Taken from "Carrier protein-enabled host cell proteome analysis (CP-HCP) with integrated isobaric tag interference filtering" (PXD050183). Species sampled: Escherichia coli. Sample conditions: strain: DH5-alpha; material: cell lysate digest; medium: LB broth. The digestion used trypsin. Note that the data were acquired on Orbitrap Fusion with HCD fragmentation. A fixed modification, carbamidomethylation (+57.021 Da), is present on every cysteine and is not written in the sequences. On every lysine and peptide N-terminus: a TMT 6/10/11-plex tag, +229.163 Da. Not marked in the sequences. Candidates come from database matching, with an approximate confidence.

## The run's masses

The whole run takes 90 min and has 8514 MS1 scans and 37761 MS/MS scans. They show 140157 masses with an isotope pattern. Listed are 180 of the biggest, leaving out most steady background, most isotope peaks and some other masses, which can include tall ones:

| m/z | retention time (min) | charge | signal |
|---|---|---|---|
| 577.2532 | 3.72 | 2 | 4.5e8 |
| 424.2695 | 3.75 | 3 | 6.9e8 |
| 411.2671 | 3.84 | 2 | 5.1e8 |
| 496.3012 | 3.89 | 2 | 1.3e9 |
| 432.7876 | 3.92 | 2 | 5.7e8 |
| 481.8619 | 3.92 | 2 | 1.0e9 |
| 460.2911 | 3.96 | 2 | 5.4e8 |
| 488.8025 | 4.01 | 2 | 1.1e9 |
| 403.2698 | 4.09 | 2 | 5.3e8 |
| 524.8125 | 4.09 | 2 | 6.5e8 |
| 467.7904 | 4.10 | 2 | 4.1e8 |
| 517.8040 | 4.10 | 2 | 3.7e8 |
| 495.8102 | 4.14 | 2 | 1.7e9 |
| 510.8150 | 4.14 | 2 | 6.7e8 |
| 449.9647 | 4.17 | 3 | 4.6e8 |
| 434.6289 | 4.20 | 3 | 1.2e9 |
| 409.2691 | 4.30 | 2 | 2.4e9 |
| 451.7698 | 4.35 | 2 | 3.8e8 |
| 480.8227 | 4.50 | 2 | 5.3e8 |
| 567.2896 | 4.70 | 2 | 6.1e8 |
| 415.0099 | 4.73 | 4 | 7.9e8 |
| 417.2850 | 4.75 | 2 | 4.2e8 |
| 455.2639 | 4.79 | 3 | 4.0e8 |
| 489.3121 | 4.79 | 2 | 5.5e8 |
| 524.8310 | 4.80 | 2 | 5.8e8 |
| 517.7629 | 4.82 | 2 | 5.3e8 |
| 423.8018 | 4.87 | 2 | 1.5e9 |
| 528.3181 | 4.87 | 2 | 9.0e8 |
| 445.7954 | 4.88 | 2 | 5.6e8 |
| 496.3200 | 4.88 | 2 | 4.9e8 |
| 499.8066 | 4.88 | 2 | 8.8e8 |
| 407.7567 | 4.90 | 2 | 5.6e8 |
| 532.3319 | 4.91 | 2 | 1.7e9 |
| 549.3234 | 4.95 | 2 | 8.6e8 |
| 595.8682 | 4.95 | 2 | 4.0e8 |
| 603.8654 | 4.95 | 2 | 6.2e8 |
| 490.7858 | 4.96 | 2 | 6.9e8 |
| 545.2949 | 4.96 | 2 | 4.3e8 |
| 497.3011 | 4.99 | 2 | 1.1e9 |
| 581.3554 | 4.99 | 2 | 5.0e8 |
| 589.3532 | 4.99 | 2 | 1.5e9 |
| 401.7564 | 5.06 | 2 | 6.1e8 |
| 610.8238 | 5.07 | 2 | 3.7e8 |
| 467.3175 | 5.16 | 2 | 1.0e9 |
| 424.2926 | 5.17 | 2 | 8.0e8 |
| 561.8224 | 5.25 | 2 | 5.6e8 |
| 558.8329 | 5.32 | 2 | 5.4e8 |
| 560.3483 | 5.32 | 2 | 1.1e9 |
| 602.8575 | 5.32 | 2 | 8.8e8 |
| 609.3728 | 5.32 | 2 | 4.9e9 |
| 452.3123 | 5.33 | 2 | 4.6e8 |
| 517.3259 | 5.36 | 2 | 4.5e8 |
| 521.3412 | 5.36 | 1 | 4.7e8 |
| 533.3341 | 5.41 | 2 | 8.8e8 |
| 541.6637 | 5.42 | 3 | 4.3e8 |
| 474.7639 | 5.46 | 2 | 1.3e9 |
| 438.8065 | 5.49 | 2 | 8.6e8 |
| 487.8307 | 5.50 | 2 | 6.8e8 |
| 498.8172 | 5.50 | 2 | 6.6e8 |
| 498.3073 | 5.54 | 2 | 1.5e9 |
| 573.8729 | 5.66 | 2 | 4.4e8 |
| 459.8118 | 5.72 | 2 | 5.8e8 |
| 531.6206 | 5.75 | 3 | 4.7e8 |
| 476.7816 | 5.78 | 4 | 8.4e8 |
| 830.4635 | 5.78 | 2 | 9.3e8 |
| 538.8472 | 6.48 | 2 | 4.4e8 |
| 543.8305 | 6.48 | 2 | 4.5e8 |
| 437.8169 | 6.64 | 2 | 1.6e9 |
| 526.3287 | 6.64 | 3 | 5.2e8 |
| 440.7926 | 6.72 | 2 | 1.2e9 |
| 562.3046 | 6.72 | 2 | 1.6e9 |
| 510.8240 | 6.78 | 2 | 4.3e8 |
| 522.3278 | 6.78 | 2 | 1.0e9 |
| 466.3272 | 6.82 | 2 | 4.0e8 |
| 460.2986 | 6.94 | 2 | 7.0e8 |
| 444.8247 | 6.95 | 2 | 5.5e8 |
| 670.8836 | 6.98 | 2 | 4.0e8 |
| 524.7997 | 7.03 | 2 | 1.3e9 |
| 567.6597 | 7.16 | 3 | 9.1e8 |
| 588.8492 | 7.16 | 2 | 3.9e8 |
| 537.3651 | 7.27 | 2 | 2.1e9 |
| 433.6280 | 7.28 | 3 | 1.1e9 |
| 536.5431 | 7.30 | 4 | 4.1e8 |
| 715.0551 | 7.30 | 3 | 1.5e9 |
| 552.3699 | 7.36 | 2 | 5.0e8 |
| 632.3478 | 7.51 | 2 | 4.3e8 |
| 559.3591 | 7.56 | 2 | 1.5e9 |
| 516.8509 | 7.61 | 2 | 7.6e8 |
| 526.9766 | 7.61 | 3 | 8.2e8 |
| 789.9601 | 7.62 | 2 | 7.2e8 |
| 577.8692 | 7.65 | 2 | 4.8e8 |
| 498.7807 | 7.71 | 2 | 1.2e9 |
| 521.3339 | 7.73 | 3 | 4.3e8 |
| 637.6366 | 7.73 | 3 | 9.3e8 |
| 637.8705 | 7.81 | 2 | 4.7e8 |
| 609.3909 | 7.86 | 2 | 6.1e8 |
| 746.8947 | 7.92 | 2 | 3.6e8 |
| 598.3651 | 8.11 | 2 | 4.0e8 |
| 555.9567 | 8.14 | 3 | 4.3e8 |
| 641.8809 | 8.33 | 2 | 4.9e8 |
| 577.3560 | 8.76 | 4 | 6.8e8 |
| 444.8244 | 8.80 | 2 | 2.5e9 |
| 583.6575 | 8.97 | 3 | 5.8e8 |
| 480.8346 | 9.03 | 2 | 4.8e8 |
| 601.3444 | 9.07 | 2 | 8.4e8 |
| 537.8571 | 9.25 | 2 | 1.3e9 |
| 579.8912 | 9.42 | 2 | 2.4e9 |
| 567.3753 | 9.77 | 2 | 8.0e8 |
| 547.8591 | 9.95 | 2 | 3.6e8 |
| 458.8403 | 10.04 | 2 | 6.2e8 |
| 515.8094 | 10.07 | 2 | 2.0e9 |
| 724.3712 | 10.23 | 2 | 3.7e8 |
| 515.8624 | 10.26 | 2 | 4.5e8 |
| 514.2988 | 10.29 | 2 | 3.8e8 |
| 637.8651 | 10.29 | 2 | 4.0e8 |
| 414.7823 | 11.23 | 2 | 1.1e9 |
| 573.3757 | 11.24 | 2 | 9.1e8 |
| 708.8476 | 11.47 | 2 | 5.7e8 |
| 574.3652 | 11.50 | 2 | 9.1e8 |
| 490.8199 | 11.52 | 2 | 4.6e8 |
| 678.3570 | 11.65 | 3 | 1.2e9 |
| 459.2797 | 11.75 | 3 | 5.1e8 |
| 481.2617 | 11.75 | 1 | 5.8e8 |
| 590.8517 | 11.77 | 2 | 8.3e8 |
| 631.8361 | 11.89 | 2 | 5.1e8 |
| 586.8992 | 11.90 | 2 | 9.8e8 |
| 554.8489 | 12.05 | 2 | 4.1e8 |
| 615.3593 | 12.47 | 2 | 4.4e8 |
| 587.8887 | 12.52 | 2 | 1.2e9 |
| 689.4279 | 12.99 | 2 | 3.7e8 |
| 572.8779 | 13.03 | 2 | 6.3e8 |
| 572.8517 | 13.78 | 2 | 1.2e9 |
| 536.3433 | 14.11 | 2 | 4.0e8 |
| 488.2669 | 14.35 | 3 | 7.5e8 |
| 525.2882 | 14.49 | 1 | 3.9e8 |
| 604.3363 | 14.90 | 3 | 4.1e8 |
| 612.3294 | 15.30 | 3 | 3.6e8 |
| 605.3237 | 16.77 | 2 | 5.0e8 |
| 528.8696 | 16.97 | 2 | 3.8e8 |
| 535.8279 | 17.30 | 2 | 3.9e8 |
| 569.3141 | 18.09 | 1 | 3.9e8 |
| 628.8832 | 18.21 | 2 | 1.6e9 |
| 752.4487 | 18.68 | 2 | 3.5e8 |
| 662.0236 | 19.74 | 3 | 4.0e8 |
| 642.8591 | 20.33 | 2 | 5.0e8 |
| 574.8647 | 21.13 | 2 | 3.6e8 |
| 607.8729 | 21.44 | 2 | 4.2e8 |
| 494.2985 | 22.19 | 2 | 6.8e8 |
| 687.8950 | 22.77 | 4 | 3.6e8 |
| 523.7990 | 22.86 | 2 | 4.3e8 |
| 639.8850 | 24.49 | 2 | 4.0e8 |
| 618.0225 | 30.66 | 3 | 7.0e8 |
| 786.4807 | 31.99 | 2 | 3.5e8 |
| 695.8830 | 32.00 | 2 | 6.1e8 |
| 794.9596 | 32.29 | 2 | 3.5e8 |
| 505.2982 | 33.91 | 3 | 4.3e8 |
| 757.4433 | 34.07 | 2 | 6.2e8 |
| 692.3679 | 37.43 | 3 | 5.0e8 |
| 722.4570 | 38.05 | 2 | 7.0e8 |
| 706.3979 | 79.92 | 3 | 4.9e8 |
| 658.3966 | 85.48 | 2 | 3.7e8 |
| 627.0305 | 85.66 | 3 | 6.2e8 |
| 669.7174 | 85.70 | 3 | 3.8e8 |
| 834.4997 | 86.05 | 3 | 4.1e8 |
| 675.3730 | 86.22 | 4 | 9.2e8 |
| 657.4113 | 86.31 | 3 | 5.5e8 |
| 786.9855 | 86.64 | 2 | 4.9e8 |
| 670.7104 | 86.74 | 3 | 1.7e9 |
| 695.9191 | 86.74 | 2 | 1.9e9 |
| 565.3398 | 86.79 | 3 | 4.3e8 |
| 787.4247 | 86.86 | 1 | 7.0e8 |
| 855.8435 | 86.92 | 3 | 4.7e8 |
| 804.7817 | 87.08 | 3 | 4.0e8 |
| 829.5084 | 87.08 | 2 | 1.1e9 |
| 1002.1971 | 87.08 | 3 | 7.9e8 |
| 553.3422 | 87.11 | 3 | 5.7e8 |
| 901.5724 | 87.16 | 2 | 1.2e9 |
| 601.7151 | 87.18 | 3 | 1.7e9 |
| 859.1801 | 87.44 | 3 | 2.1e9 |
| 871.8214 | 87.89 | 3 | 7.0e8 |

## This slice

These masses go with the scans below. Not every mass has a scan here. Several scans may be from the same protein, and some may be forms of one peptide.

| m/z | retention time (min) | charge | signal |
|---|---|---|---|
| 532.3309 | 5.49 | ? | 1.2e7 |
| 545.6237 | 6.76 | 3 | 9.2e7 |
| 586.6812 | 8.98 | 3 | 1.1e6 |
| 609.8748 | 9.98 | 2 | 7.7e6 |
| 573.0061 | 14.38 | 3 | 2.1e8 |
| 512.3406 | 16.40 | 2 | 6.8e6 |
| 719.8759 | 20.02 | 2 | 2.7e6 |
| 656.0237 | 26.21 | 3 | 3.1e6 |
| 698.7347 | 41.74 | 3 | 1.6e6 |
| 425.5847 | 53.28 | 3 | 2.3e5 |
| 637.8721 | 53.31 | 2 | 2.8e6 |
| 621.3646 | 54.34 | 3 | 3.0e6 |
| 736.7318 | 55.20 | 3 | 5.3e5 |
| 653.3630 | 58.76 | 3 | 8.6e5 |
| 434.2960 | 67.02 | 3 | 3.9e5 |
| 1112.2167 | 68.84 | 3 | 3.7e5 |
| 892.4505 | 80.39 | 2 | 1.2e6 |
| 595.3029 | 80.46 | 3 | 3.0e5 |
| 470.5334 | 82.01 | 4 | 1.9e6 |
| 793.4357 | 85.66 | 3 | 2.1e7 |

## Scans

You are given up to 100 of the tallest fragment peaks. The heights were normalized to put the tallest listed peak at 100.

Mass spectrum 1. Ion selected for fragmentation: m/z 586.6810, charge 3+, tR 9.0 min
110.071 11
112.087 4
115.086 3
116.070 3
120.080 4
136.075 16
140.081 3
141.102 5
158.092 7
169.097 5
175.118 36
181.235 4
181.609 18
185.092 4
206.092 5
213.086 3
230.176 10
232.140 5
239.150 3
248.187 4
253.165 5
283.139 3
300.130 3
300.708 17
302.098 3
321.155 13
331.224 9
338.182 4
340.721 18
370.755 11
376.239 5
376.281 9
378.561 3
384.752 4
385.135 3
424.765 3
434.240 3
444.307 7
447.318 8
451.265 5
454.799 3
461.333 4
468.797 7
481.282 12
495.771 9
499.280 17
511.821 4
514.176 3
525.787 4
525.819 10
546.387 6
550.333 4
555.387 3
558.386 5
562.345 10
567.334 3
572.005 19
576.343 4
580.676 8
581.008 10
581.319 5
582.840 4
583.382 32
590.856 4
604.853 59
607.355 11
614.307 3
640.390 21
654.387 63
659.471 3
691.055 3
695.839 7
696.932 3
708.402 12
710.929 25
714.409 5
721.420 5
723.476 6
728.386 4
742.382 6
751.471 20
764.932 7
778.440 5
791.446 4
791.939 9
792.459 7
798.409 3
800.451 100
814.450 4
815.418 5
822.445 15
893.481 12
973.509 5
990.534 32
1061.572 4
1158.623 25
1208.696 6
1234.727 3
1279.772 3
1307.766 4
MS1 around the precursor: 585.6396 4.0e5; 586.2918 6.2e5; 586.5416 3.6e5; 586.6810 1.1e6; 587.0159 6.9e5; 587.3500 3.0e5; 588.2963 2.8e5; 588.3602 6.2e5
Top hit: TLRPAPANTGVIYR, probability 0.99
Source protein: UDP-3-O-acyl-N-acetylglucosamine deacetylase (lpxC, P0A727)
Matched peaks: imm(R-17) 112.087 | imm(Y) 136.075 | int PA-28 141.102 | y1-17 158.092 | int PA 169.097 | y1 175.118 | int PAN 283.139 | b3^2+ 300.708 | y2-17 321.155 | y2 338.182 | b4-17^2+ 340.721 | b5-17^2+ 376.239 | b5^2+ 384.752 | b6-17^2+ 424.765 | y3-17 434.240 | b2 444.307 | y3 451.265 | b7^2+ 468.797 | y9^2+ 495.771 | b8^2+ 525.819 | y4 550.333 | b9-18^2+ 567.334 | b9^2+ 576.343 | precursor-18^3+ 580.676 | precursor-17^3+ 581.008 | b3-17 583.382 | b10^2+ 604.853 | y5 607.355 | b11^2+ 654.387 | y6 708.402 | b12^2+ 710.929 | y13^2+ 714.409 | b5-17 751.471 | b13^2+ 792.459 | y7 822.445 | y8 893.481 | y9-17 973.509 | y9 990.534 | y10 1061.572 | y11 1158.623 | b10 1208.696 | a11 1279.772 | b11 1307.766

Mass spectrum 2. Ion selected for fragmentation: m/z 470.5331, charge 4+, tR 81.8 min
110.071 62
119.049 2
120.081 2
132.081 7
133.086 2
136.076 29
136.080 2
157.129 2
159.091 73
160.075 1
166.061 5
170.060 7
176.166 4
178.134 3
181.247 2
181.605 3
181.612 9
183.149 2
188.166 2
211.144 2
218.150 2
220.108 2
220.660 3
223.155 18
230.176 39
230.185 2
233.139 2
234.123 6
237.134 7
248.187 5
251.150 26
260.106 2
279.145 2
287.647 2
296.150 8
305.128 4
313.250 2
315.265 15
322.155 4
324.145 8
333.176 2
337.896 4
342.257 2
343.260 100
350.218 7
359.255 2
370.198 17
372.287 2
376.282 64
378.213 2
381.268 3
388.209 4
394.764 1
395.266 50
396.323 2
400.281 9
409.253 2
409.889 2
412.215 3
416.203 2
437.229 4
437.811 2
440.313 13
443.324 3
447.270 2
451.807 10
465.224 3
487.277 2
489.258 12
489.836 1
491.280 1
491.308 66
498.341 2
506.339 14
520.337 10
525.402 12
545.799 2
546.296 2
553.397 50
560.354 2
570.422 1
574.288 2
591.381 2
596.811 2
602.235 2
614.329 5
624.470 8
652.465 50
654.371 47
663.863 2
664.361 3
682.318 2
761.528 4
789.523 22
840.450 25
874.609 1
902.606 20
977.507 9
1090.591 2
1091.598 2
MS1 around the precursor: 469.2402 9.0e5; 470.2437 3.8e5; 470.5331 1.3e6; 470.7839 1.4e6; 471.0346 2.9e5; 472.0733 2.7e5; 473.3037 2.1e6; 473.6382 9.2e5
Top hit: LPLVHLHWYDK, probability 0.99
Source protein: N5-carboxyaminoimidazole ribonucleotide synthase (purK, P09029)
Matched peaks: imm(H) 110.071 | imm(Y) 136.076 | imm(W) 159.091 | int PL-28 183.149 | int PL 211.144 | int HL-28 223.155 | int VH 237.134 | int HL 251.150 | int HW-28 296.150 | a1 315.265 | int HW 324.145 | b1 343.260 | int LVH 350.218 | y1-17 359.255 | y1 376.282 | int HLH 388.209 | b5^2+ 395.266 | b8^3+ 409.253 | y7^3+ 409.889 | y4-17^2+ 412.215 | int LHW 437.229 | b2 440.313 | b6^2+ 451.807 | int VHLH 487.277 | y5^2+ 489.258 | y2 491.308 | b7^2+ 520.337 | a3 525.402 | y6^2+ 545.799 | y6^2+ isotope 546.296 | b3 553.397 | int PLVHL 560.354 | int HLHW 574.288 | int HWYD 602.235 | y7^2+ 614.329 | a4 624.470 | b4 652.465 | y3 654.371 | y8^2+ 663.863 | y8^2+ isotope 664.361 | a5 761.528 | b5 789.523 | y4 840.450 | a6 874.609 | b6 902.606 | y5 977.507 | y6 1090.591 | y6 isotope 1091.598

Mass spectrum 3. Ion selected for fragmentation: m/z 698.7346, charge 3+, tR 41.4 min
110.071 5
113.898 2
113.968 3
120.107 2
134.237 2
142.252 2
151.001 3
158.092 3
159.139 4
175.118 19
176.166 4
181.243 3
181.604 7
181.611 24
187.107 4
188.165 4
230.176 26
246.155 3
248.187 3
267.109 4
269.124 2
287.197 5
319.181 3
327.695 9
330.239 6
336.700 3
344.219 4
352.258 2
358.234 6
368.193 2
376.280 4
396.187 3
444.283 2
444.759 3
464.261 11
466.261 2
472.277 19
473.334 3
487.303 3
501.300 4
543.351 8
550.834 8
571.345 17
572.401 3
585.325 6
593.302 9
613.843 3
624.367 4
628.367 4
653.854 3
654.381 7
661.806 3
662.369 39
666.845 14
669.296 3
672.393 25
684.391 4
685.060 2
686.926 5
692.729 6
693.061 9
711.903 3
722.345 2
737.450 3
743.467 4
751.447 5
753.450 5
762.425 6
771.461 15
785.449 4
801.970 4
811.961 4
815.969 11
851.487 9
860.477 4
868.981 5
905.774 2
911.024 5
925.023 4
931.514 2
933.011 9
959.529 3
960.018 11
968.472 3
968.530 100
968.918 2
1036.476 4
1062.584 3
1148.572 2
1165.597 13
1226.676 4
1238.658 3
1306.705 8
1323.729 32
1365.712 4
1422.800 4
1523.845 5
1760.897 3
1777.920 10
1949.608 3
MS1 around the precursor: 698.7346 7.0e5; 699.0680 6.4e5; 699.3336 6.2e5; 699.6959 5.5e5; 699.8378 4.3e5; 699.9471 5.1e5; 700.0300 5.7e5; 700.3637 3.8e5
Top hit: GANVTVPFKEEAFAR, probability 0.99
Source protein: Shikimate dehydrogenase (NADP(+)) (aroE, Q8X8F9)
Matched peaks: y1-17 158.092 | y1 175.118 | y2 246.155 | a2 330.239 | b2 358.234 | a3 444.283 | y4 464.261 | b3 472.277 | a4 543.351 | b4 571.345 | y5 593.302 | y8^2+ 613.843 | y9-17^2+ 653.854 | b5-18 654.381 | y9^2+ 662.369 | b5 672.393 | b9^2+ 686.926 | precursor-18^3+ 692.729 | precursor-17^3+ 693.061 | y10^2+ 711.903 | y6 722.345 | a6 743.467 | b10^2+ 751.447 | b6-18 753.450 | y11^2+ 762.425 | b6 771.461 | y12^2+ 811.961 | b11^2+ 815.969 | b12^2+ 851.487 | y13-17^2+ 860.477 | y13^2+ 868.981 | b13^2+ 925.023 | int PFKEEA 931.514 | y7-17 1062.584 | y8 1226.676 | y9-17 1306.705 | y9 1323.729 | y10 1422.800 | y11 1523.845

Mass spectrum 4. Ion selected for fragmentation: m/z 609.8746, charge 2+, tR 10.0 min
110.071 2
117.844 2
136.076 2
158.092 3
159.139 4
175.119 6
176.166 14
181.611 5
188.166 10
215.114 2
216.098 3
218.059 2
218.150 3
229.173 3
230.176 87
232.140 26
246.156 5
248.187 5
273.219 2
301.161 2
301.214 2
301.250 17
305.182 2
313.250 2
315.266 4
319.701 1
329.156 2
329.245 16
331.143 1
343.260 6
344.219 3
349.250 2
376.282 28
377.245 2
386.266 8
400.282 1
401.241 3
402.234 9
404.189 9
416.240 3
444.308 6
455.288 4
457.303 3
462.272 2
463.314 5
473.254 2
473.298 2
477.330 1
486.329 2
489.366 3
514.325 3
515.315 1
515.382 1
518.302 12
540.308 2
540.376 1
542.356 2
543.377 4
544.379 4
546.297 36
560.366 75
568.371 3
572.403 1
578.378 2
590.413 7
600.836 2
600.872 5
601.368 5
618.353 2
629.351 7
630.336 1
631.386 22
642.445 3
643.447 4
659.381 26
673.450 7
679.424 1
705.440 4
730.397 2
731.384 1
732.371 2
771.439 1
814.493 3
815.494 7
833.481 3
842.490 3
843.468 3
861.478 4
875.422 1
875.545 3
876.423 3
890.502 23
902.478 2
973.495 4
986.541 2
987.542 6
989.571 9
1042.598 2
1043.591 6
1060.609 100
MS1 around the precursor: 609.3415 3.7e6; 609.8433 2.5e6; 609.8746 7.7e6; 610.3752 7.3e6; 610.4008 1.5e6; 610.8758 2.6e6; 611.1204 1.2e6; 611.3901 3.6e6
Top hit: NGIDTLK, probability 0.75; alternatively other, probability 0.25
Source protein: Transcriptional regulatory protein CpxR (cpxR, P0AE89), if the peptide is right
Matched peaks: b1 344.219 | y1 376.282 | b2 401.241 | a3 486.329 | y2 489.366 | b3 514.325 | y3-18 572.403 | y3 590.413 | precursor-18^2+ 600.872 | precursor-17^2+ 601.368 | b4 629.351 | y4 705.440 | b5 730.397 | a6 815.494 | b6 843.468 | y6 875.545

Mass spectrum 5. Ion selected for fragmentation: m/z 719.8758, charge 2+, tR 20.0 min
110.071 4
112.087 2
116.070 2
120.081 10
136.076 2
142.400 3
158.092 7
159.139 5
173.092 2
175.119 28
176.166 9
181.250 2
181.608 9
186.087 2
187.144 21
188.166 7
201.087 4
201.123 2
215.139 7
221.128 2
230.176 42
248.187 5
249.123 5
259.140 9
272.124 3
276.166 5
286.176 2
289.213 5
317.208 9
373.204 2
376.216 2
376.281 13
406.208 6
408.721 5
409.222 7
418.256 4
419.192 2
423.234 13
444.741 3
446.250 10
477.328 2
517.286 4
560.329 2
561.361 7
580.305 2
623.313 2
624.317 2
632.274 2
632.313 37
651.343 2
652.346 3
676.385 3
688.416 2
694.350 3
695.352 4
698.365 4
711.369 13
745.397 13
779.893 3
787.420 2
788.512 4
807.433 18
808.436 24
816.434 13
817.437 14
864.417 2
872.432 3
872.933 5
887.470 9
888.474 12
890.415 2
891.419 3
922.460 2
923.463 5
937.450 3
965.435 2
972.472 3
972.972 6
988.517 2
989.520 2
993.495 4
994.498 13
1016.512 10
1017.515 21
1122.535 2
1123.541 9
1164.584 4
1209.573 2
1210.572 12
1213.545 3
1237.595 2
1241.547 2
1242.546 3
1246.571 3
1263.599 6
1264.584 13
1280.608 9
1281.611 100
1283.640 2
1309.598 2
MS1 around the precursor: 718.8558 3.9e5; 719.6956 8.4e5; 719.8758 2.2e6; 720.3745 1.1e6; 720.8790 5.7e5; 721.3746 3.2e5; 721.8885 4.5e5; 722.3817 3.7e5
Top hit: SEADIAAEFTR, probability 0.99
Source protein: Hexitol phosphatase A (hxpA, P77625)
Matched peaks: imm(R-17) 112.087 | imm(F) 120.081 | y1-17 158.092 | y1 175.119 | y2-17 259.140 | int AAE 272.124 | y2 276.166 | a1 289.213 | b1 317.208 | y3-17 406.208 | a2 418.256 | int AAEF 419.192 | y3 423.234 | b2 446.250 | b3 517.286 | y5 623.313 | b4 632.313 | y6 694.350 | precursor-17^2+ 711.369 | b5 745.397 | y7 807.433 | b6 816.434 | b7 887.470 | y8 922.460 | a8 988.517 | a8 isotope 989.520 | y9 993.495 | b8 1016.512 | y10 1122.535

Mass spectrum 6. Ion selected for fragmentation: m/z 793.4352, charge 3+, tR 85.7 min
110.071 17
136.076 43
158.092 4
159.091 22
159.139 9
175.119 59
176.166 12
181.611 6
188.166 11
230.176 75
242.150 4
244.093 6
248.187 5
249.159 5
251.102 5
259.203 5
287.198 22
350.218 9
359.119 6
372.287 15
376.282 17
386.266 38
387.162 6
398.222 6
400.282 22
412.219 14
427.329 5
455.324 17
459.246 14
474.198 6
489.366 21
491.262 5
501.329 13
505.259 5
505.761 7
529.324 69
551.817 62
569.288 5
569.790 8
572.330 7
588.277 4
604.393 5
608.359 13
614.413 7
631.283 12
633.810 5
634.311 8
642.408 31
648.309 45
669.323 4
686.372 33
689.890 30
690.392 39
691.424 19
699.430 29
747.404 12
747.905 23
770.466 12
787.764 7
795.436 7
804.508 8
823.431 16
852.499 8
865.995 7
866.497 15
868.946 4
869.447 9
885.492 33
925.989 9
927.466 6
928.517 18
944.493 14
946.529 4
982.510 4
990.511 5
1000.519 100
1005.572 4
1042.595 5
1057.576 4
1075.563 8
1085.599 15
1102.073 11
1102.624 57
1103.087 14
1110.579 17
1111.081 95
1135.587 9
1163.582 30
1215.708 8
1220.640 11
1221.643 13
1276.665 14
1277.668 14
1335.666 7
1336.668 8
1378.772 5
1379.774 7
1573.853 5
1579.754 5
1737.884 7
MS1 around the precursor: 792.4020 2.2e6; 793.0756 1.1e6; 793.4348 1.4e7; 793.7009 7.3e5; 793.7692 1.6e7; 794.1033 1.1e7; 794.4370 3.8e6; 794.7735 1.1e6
Top hit: GLELGADDYLPKPFNDR, probability 0.99
Source protein: Transcriptional regulatory protein CpxR (cpxR, P0AE89)
Matched peaks: imm(Y) 136.076 | y1-17 158.092 | y1 175.119 | int LGA 242.150 | int GAD 244.093 | int GADD 359.119 | a2 372.287 | y3-17 387.162 | b2 400.282 | int PFND 474.198 | a3 501.329 | b3 529.324 | y7^2+ 551.817 | y8^2+ 608.359 | a4 614.413 | y5-17 631.283 | b4 642.408 | y5 648.309 | y9^2+ 689.890 | y9^2+ isotope 690.392 | b5 699.430 | y10^2+ 747.404 | b6 770.466 | precursor-17^3+ 787.764 | b12^2+ 865.995 | b12^2+ isotope 866.497 | y13^2+ 868.946 | y13^2+ isotope 869.447 | b7 885.492 | int PKPFND 928.517 | b8-18 982.510 | b8 1000.519 | y6 1005.572 | y7-17 1085.599 | y7 1102.624 | a9 1135.587 | b9 1163.582 | y8 1215.708 | b10 1276.665 | b10 isotope 1277.668 | y9 1378.772 | y9 isotope 1379.774

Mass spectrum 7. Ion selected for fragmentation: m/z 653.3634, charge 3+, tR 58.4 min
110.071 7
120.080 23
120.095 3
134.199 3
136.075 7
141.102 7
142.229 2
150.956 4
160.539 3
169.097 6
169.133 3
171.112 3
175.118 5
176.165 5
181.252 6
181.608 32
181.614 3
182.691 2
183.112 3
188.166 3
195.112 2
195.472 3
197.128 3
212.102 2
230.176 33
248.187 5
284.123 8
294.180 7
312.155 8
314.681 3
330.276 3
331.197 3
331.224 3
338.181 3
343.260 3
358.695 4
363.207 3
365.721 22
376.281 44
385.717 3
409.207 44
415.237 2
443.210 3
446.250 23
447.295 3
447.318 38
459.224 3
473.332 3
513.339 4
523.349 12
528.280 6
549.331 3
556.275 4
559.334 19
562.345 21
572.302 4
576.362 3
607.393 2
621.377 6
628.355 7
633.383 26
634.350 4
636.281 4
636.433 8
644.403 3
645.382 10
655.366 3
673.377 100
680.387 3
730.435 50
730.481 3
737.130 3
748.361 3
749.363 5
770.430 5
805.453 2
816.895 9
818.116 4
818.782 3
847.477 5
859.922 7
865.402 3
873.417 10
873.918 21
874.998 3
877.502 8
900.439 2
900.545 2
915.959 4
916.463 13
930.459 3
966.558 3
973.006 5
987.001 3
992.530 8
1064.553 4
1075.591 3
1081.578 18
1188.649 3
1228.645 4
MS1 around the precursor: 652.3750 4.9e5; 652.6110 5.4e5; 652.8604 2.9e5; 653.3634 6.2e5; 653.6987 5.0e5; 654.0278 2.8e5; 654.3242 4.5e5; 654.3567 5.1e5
Top hit: TDLNPPVDFPADAK, probability 0.99
Source protein: UDP-3-O-acyl-N-acetylglucosamine deacetylase (lpxC, P0A727)
Matched peaks: imm(F) 120.080 | int PA-28 141.102 | int PA 169.097 | int PV-28 169.133 | int PV 197.128 | int NP 212.102 | b1 331.224 | y5^2+ 365.721 | y1 376.281 | b2 446.250 | y2 447.318 | int PVDF 459.224 | b3 559.334 | y3 562.345 | y4 633.383 | y10-18^2+ 634.350 | a4 645.382 | b4-18 655.366 | b4 673.377 | y5 730.435 | b5 770.430 | y6 877.502 | b7 966.558 | y7 992.530 | b8-17 1064.553 | b8 1081.578 | y9 1188.649 | b9 1228.645

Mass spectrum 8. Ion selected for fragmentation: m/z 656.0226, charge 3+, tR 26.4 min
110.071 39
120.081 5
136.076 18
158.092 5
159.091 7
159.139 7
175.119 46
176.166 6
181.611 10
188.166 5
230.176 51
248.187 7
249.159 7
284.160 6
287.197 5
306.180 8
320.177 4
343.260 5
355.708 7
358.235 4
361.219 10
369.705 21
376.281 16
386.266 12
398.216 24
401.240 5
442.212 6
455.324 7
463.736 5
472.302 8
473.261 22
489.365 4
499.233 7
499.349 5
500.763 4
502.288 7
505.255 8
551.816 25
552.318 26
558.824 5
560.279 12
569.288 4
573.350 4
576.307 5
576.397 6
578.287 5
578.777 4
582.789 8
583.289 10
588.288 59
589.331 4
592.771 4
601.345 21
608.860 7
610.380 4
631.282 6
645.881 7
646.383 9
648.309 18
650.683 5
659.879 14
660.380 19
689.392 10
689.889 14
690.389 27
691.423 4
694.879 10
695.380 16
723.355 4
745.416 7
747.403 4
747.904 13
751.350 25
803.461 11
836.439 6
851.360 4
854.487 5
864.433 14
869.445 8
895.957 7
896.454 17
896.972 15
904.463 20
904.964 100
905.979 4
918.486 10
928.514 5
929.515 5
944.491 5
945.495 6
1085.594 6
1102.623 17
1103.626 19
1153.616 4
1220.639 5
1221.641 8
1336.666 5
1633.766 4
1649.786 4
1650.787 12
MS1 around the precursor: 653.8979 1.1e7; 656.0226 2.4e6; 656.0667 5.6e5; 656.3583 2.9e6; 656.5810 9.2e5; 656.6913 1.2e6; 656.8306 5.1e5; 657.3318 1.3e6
Relative to scan 6, the neutral mass is about 412.24 Da lighter. Shared peaks include that scan's y1, y5, y7, y7^2+, y9^2+ and y10^2+. Moved by the same mass: that scan's b6 to 358.235 (b2 here), b7 to 473.261 (b3 here), b8 to 588.288 (b4 here), b9 to 751.350 (b5 here), b10 to 864.433 (b6 here).
Top hit: GADDYLPKPFNDR, probability 0.99
Source protein: Transcriptional regulatory protein CpxR (cpxR, P0AE89)
Matched peaks: imm(F) 120.081 | imm(Y) 136.076 | y1-17 158.092 | y1 175.119 | b2 358.235 | b3 473.261 | y7^2+ 551.816 | y7^2+ isotope 552.318 | b4 588.288 | y5-17 631.282 | y5 648.309 | b8^2+ 659.879 | b8^2+ isotope 660.380 | y9^2+ 689.889 | a5 723.355 | y10^2+ 747.403 | b5 751.350 | a6 836.439 | b6 864.433 | b12^2+ 896.454 | int PKPFND 928.514 | int PKPFND isotope 929.515 | y7-17 1085.594 | y7 1102.623 | y7 isotope 1103.626

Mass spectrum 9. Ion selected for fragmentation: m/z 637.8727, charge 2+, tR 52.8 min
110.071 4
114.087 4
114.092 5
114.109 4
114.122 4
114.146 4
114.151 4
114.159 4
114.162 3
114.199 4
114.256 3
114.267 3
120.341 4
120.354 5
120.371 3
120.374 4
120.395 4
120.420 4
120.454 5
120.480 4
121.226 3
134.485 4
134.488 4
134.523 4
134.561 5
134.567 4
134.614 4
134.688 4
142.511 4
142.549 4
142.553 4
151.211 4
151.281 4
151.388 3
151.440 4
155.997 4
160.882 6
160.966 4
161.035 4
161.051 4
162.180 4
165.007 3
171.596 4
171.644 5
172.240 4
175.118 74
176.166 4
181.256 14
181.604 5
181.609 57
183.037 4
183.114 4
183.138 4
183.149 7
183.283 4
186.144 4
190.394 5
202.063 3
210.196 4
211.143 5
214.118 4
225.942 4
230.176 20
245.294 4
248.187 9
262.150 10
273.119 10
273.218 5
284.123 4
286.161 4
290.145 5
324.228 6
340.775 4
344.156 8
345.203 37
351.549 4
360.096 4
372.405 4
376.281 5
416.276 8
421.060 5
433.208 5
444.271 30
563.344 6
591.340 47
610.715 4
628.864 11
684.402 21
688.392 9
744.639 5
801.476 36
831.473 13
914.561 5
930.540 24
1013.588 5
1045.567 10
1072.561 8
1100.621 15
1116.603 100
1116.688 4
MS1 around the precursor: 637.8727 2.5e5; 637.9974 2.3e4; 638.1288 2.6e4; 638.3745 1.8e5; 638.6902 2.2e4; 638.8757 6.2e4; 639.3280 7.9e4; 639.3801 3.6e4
Top hit: DVFPIIADR, probability 0.99
Source protein: N5-carboxyaminoimidazole ribonucleotide synthase (purK, P09029)
Matched peaks: y1 175.118 | y2-17 273.119 | y2 290.145 | int PII 324.228 | y3-17 344.156 | b1 345.203 | a2 416.276 | b2 444.271 | a3 563.344 | b3 591.340 | precursor-18^2+ 628.864 | y6 684.402 | b4 688.392 | b5 801.476 | y7 831.473 | b6 914.561 | y8 930.540 | b8 1100.621

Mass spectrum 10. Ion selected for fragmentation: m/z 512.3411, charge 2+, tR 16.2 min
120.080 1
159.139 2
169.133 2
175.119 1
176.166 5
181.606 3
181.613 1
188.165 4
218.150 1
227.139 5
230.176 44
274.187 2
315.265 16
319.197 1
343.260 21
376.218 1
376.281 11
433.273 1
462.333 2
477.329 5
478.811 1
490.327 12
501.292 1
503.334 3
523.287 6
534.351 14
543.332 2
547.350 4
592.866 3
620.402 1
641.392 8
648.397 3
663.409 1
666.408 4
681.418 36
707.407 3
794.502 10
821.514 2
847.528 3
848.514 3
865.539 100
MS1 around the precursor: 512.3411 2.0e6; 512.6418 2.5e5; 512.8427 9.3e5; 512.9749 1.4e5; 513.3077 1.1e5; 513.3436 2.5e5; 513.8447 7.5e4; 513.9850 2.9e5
Top hit: unidentified

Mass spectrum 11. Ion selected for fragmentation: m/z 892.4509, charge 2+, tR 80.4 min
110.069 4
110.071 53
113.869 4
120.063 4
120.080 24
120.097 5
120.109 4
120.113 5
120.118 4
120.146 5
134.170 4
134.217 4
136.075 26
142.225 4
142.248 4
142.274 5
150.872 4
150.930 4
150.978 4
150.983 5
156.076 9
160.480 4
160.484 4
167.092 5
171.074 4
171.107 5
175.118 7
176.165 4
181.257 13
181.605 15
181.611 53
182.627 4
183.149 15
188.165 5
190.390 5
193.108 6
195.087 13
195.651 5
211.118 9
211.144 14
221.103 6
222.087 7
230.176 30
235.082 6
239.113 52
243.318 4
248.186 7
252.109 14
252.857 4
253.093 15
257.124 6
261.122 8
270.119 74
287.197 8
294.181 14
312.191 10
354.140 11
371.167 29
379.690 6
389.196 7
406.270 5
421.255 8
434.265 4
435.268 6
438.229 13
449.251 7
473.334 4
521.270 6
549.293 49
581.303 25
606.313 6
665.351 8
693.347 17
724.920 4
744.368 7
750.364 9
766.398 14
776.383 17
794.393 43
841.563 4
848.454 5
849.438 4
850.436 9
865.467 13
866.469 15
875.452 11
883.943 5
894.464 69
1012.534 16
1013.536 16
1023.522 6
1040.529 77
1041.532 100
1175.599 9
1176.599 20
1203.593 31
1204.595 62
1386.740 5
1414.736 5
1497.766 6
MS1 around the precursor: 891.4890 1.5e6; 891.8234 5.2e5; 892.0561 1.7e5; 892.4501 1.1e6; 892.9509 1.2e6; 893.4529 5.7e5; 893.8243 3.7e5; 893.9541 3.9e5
Top hit: GFDGSTVFYPLTHN, probability 0.99
Source protein: N5-carboxyaminoimidazole ribonucleotide synthase (purK, P09029)
Matched peaks: imm(H) 110.071 | imm(F) 120.080 | imm(Y) 136.075 | y2-18 252.109 | y2-17 253.093 | y2 270.119 | b1 287.197 | int PLT-18 294.181 | int PLT 312.191 | y3-17 354.140 | y3 371.167 | a2 406.270 | b2 434.265 | int PLTH 449.251 | b3 549.293 | y5 581.303 | b4 606.313 | a5 665.351 | b5 693.347 | y6 744.368 | a6 766.398 | b6-18 776.383 | b6 794.393 | b7-18 875.452 | precursor-17^2+ 883.943 | a8 1012.534 | a8 isotope 1013.536 | b8 1040.529 | b8 isotope 1041.532 | a9 1175.599 | b9 1203.593

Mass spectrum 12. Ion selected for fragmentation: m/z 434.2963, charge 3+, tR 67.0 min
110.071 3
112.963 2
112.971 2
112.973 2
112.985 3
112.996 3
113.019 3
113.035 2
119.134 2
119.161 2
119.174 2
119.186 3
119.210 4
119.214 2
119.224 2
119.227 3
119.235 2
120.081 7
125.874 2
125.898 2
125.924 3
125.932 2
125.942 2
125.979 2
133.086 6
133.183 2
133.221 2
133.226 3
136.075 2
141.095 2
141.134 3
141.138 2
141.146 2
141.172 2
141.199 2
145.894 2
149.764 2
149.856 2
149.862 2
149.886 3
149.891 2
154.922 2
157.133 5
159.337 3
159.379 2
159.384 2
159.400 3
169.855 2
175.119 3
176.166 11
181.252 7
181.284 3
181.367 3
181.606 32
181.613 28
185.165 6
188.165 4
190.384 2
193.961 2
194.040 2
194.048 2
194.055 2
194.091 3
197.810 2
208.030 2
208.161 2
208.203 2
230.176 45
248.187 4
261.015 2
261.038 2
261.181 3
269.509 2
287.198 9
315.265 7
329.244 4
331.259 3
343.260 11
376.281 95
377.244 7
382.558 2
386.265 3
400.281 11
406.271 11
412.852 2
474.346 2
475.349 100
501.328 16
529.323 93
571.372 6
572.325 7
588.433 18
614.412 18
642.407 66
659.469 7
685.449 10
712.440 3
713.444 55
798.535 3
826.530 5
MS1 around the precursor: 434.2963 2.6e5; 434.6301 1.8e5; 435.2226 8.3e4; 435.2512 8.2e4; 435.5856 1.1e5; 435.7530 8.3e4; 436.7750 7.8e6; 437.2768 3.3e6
Top hit: LGELAIVK, probability 0.99
Source protein: N5-carboxyaminoimidazole ribonucleotide synthase (purK, P09029)
Matched peaks: a1 315.265 | b1 343.260 | y1 376.281 | b2 400.281 | y2 475.349 | a3 501.328 | b3 529.323 | y3 588.433 | a4 614.412 | b4 642.407 | y4 659.469 | a5 685.449 | b5 713.444 | a6 798.535 | b6 826.530

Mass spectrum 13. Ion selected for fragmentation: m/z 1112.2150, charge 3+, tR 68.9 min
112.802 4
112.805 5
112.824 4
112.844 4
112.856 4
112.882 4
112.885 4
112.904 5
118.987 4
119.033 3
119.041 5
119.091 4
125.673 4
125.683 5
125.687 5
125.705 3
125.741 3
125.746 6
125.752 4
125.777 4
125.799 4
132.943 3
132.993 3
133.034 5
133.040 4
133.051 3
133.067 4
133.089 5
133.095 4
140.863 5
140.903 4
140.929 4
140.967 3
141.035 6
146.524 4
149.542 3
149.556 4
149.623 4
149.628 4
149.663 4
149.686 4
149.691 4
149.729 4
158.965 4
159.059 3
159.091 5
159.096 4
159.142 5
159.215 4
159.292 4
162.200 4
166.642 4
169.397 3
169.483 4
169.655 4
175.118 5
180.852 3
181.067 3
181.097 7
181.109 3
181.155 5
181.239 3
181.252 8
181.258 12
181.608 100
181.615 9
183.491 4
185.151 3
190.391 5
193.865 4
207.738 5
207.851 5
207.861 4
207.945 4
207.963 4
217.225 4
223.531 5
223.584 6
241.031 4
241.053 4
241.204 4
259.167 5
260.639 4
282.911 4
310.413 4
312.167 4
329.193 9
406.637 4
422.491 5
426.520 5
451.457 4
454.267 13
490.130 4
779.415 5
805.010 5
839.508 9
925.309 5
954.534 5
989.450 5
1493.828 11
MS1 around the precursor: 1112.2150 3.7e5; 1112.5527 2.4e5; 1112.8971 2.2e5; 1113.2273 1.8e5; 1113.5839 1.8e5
Top hit: SHWSEQQQNNDNGSPTLEVDALVLNPGR, probability 0.60; alternatively other, probability 0.40
Source protein: Transcriptional regulatory protein CpxR (cpxR, P0AE89), if the peptide is right
Matched peaks: imm(W) 159.091 | y1 175.118 | y3-17 312.167 | y3 329.193 | y8 839.508 | y9 954.534 | y14 1493.828

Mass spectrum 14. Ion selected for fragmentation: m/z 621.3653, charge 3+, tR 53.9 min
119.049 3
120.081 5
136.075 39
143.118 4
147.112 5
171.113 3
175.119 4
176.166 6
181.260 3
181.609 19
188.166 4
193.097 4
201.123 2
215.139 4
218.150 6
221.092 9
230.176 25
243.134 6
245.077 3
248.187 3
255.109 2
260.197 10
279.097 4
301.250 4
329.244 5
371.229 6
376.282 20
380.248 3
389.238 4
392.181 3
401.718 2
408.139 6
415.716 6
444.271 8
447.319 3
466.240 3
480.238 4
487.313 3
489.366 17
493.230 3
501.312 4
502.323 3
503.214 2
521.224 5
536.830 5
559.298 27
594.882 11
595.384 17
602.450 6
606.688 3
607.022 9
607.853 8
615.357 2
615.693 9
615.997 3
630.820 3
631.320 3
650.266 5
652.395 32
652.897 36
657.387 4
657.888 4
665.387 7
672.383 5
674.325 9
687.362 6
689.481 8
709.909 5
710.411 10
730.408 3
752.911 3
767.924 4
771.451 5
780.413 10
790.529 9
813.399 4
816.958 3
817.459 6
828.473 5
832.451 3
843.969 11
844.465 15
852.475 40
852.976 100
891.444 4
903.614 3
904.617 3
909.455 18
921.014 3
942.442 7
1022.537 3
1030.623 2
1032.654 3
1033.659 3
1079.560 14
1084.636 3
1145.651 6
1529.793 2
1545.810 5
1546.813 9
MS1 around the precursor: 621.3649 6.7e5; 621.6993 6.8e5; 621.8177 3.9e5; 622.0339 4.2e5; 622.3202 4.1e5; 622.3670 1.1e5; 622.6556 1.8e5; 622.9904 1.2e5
Top hit: VDDDRELTSLLK, probability 0.99
Source protein: Transcriptional regulatory protein CpxR (cpxR, P0AE89)
Matched peaks: a1 301.250 | b1 329.244 | y1 376.282 | b5^2+ 415.716 | b2 444.271 | b6^2+ 480.238 | y2 489.366 | b3 559.298 | y8^2+ 594.882 | y3 602.450 | precursor-18^3+ 615.357 | precursor-17^3+ 615.693 | b9^2+ 630.820 | b9^2+ isotope 631.320 | y9^2+ 652.395 | y9^2+ isotope 652.897 | b4 674.325 | b10^2+ 687.362 | y4 689.481 | y10^2+ 709.909 | y5 790.529 | b5-17 813.399 | y6 903.614 | y6 isotope 904.617 | b6-17 942.442 | y7 1032.654 | y7 isotope 1033.659

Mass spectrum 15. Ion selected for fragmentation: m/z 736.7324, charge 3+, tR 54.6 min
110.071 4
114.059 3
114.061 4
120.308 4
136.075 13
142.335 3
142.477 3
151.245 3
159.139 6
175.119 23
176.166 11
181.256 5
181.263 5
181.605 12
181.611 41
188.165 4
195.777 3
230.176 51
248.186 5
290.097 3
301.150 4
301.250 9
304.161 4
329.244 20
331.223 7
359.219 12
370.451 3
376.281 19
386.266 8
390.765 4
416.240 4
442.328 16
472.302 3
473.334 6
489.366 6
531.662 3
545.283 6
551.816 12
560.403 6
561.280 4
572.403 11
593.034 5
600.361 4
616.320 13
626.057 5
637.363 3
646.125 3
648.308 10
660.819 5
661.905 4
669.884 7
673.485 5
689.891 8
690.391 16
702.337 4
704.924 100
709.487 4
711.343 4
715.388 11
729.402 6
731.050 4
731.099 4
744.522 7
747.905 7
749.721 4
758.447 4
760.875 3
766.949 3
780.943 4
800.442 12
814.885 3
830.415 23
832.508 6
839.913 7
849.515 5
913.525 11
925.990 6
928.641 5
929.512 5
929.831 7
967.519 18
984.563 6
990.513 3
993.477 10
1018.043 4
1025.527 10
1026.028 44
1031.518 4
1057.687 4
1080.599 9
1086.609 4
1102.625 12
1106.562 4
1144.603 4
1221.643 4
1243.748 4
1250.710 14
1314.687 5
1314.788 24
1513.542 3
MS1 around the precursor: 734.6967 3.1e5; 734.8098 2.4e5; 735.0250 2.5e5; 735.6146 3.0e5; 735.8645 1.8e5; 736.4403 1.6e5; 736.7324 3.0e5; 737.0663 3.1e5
Compared with scan 6, the neutral mass is about 170.11 Da lighter. The peaks in common include scan 6's y1, y5, y7, y7^2+ and y9^2+. Shifted by that mass: scan 6's b3 to 359.219 (b1 here), b4 to 472.302 (b2 here), b6 to 600.361 (b4 here), b7 to 715.388 (b5 here), b8 to 830.415 (b6 here).
Top hit: ELGADDYLPKPFNDR, probability 0.99
Source protein: Transcriptional regulatory protein CpxR (cpxR, P0AE89)
Matched peaks: imm(Y) 136.075 | y1 175.119 | a1 331.223 | b1 359.219 | b2 472.302 | y7^2+ 551.816 | b4 600.361 | y5 648.308 | y9^2+ 689.891 | b5 715.388 | precursor-17^3+ 731.050 | b10^2+ 780.943 | b6 830.415 | b7 993.477 | y7 1102.625 | b8 1106.562

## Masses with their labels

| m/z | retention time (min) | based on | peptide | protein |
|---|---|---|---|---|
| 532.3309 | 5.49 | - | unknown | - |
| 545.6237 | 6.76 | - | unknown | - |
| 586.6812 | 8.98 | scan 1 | TLRPAPANTGVIYR | lpxC |
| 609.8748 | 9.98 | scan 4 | NGIDTLK (uncertain) | cpxR, if the peptide is right |
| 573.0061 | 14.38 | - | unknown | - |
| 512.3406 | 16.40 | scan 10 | unknown | - |
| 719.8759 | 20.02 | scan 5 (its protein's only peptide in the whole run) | SEADIAAEFTR | hxpA (rests on one peptide) |
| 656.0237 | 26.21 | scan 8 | GADDYLPKPFNDR | cpxR |
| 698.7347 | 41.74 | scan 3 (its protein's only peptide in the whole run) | GANVTVPFKEEAFAR | aroE (rests on one peptide) |
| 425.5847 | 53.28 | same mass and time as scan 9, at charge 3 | DVFPIIADR | purK |
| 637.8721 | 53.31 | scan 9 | DVFPIIADR | purK |
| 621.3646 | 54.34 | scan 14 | VDDDRELTSLLK | cpxR |
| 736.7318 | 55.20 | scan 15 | ELGADDYLPKPFNDR | cpxR |
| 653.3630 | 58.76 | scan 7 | TDLNPPVDFPADAK | lpxC |
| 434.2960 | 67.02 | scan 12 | LGELAIVK | purK |
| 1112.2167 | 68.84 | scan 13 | SHWSEQQQNNDNGSPTLEVDALVLNPGR (uncertain) | cpxR, if the peptide is right |
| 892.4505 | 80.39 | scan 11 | GFDGSTVFYPLTHN | purK |
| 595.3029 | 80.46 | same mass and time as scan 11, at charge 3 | GFDGSTVFYPLTHN | purK |
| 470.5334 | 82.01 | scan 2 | LPLVHLHWYDK | purK |
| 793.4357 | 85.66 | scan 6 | GLELGADDYLPKPFNDR | cpxR |

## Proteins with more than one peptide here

- Scans 1 and 7: 2 peptides of UDP-3-O-acyl-N-acetylglucosamine deacetylase (lpxC, P0A727). These scans cover residues 27-40 and 42-55 of its 305 residues.
- Scans 2, 9, 11 and 12: 4 peptides of N5-carboxyaminoimidazole ribonucleotide synthase (purK, P09029). These scans cover residues 72-80, 113-120, 169-182 and 297-307 of its 355 residues.
- Scans 6, 8, 14 and 15: 4 peptides of Transcriptional regulatory protein CpxR (cpxR, P0AE89). These scans cover residues 7-18 and 89-105 of its 232 residues. Scans 4 and 13 may belong here too.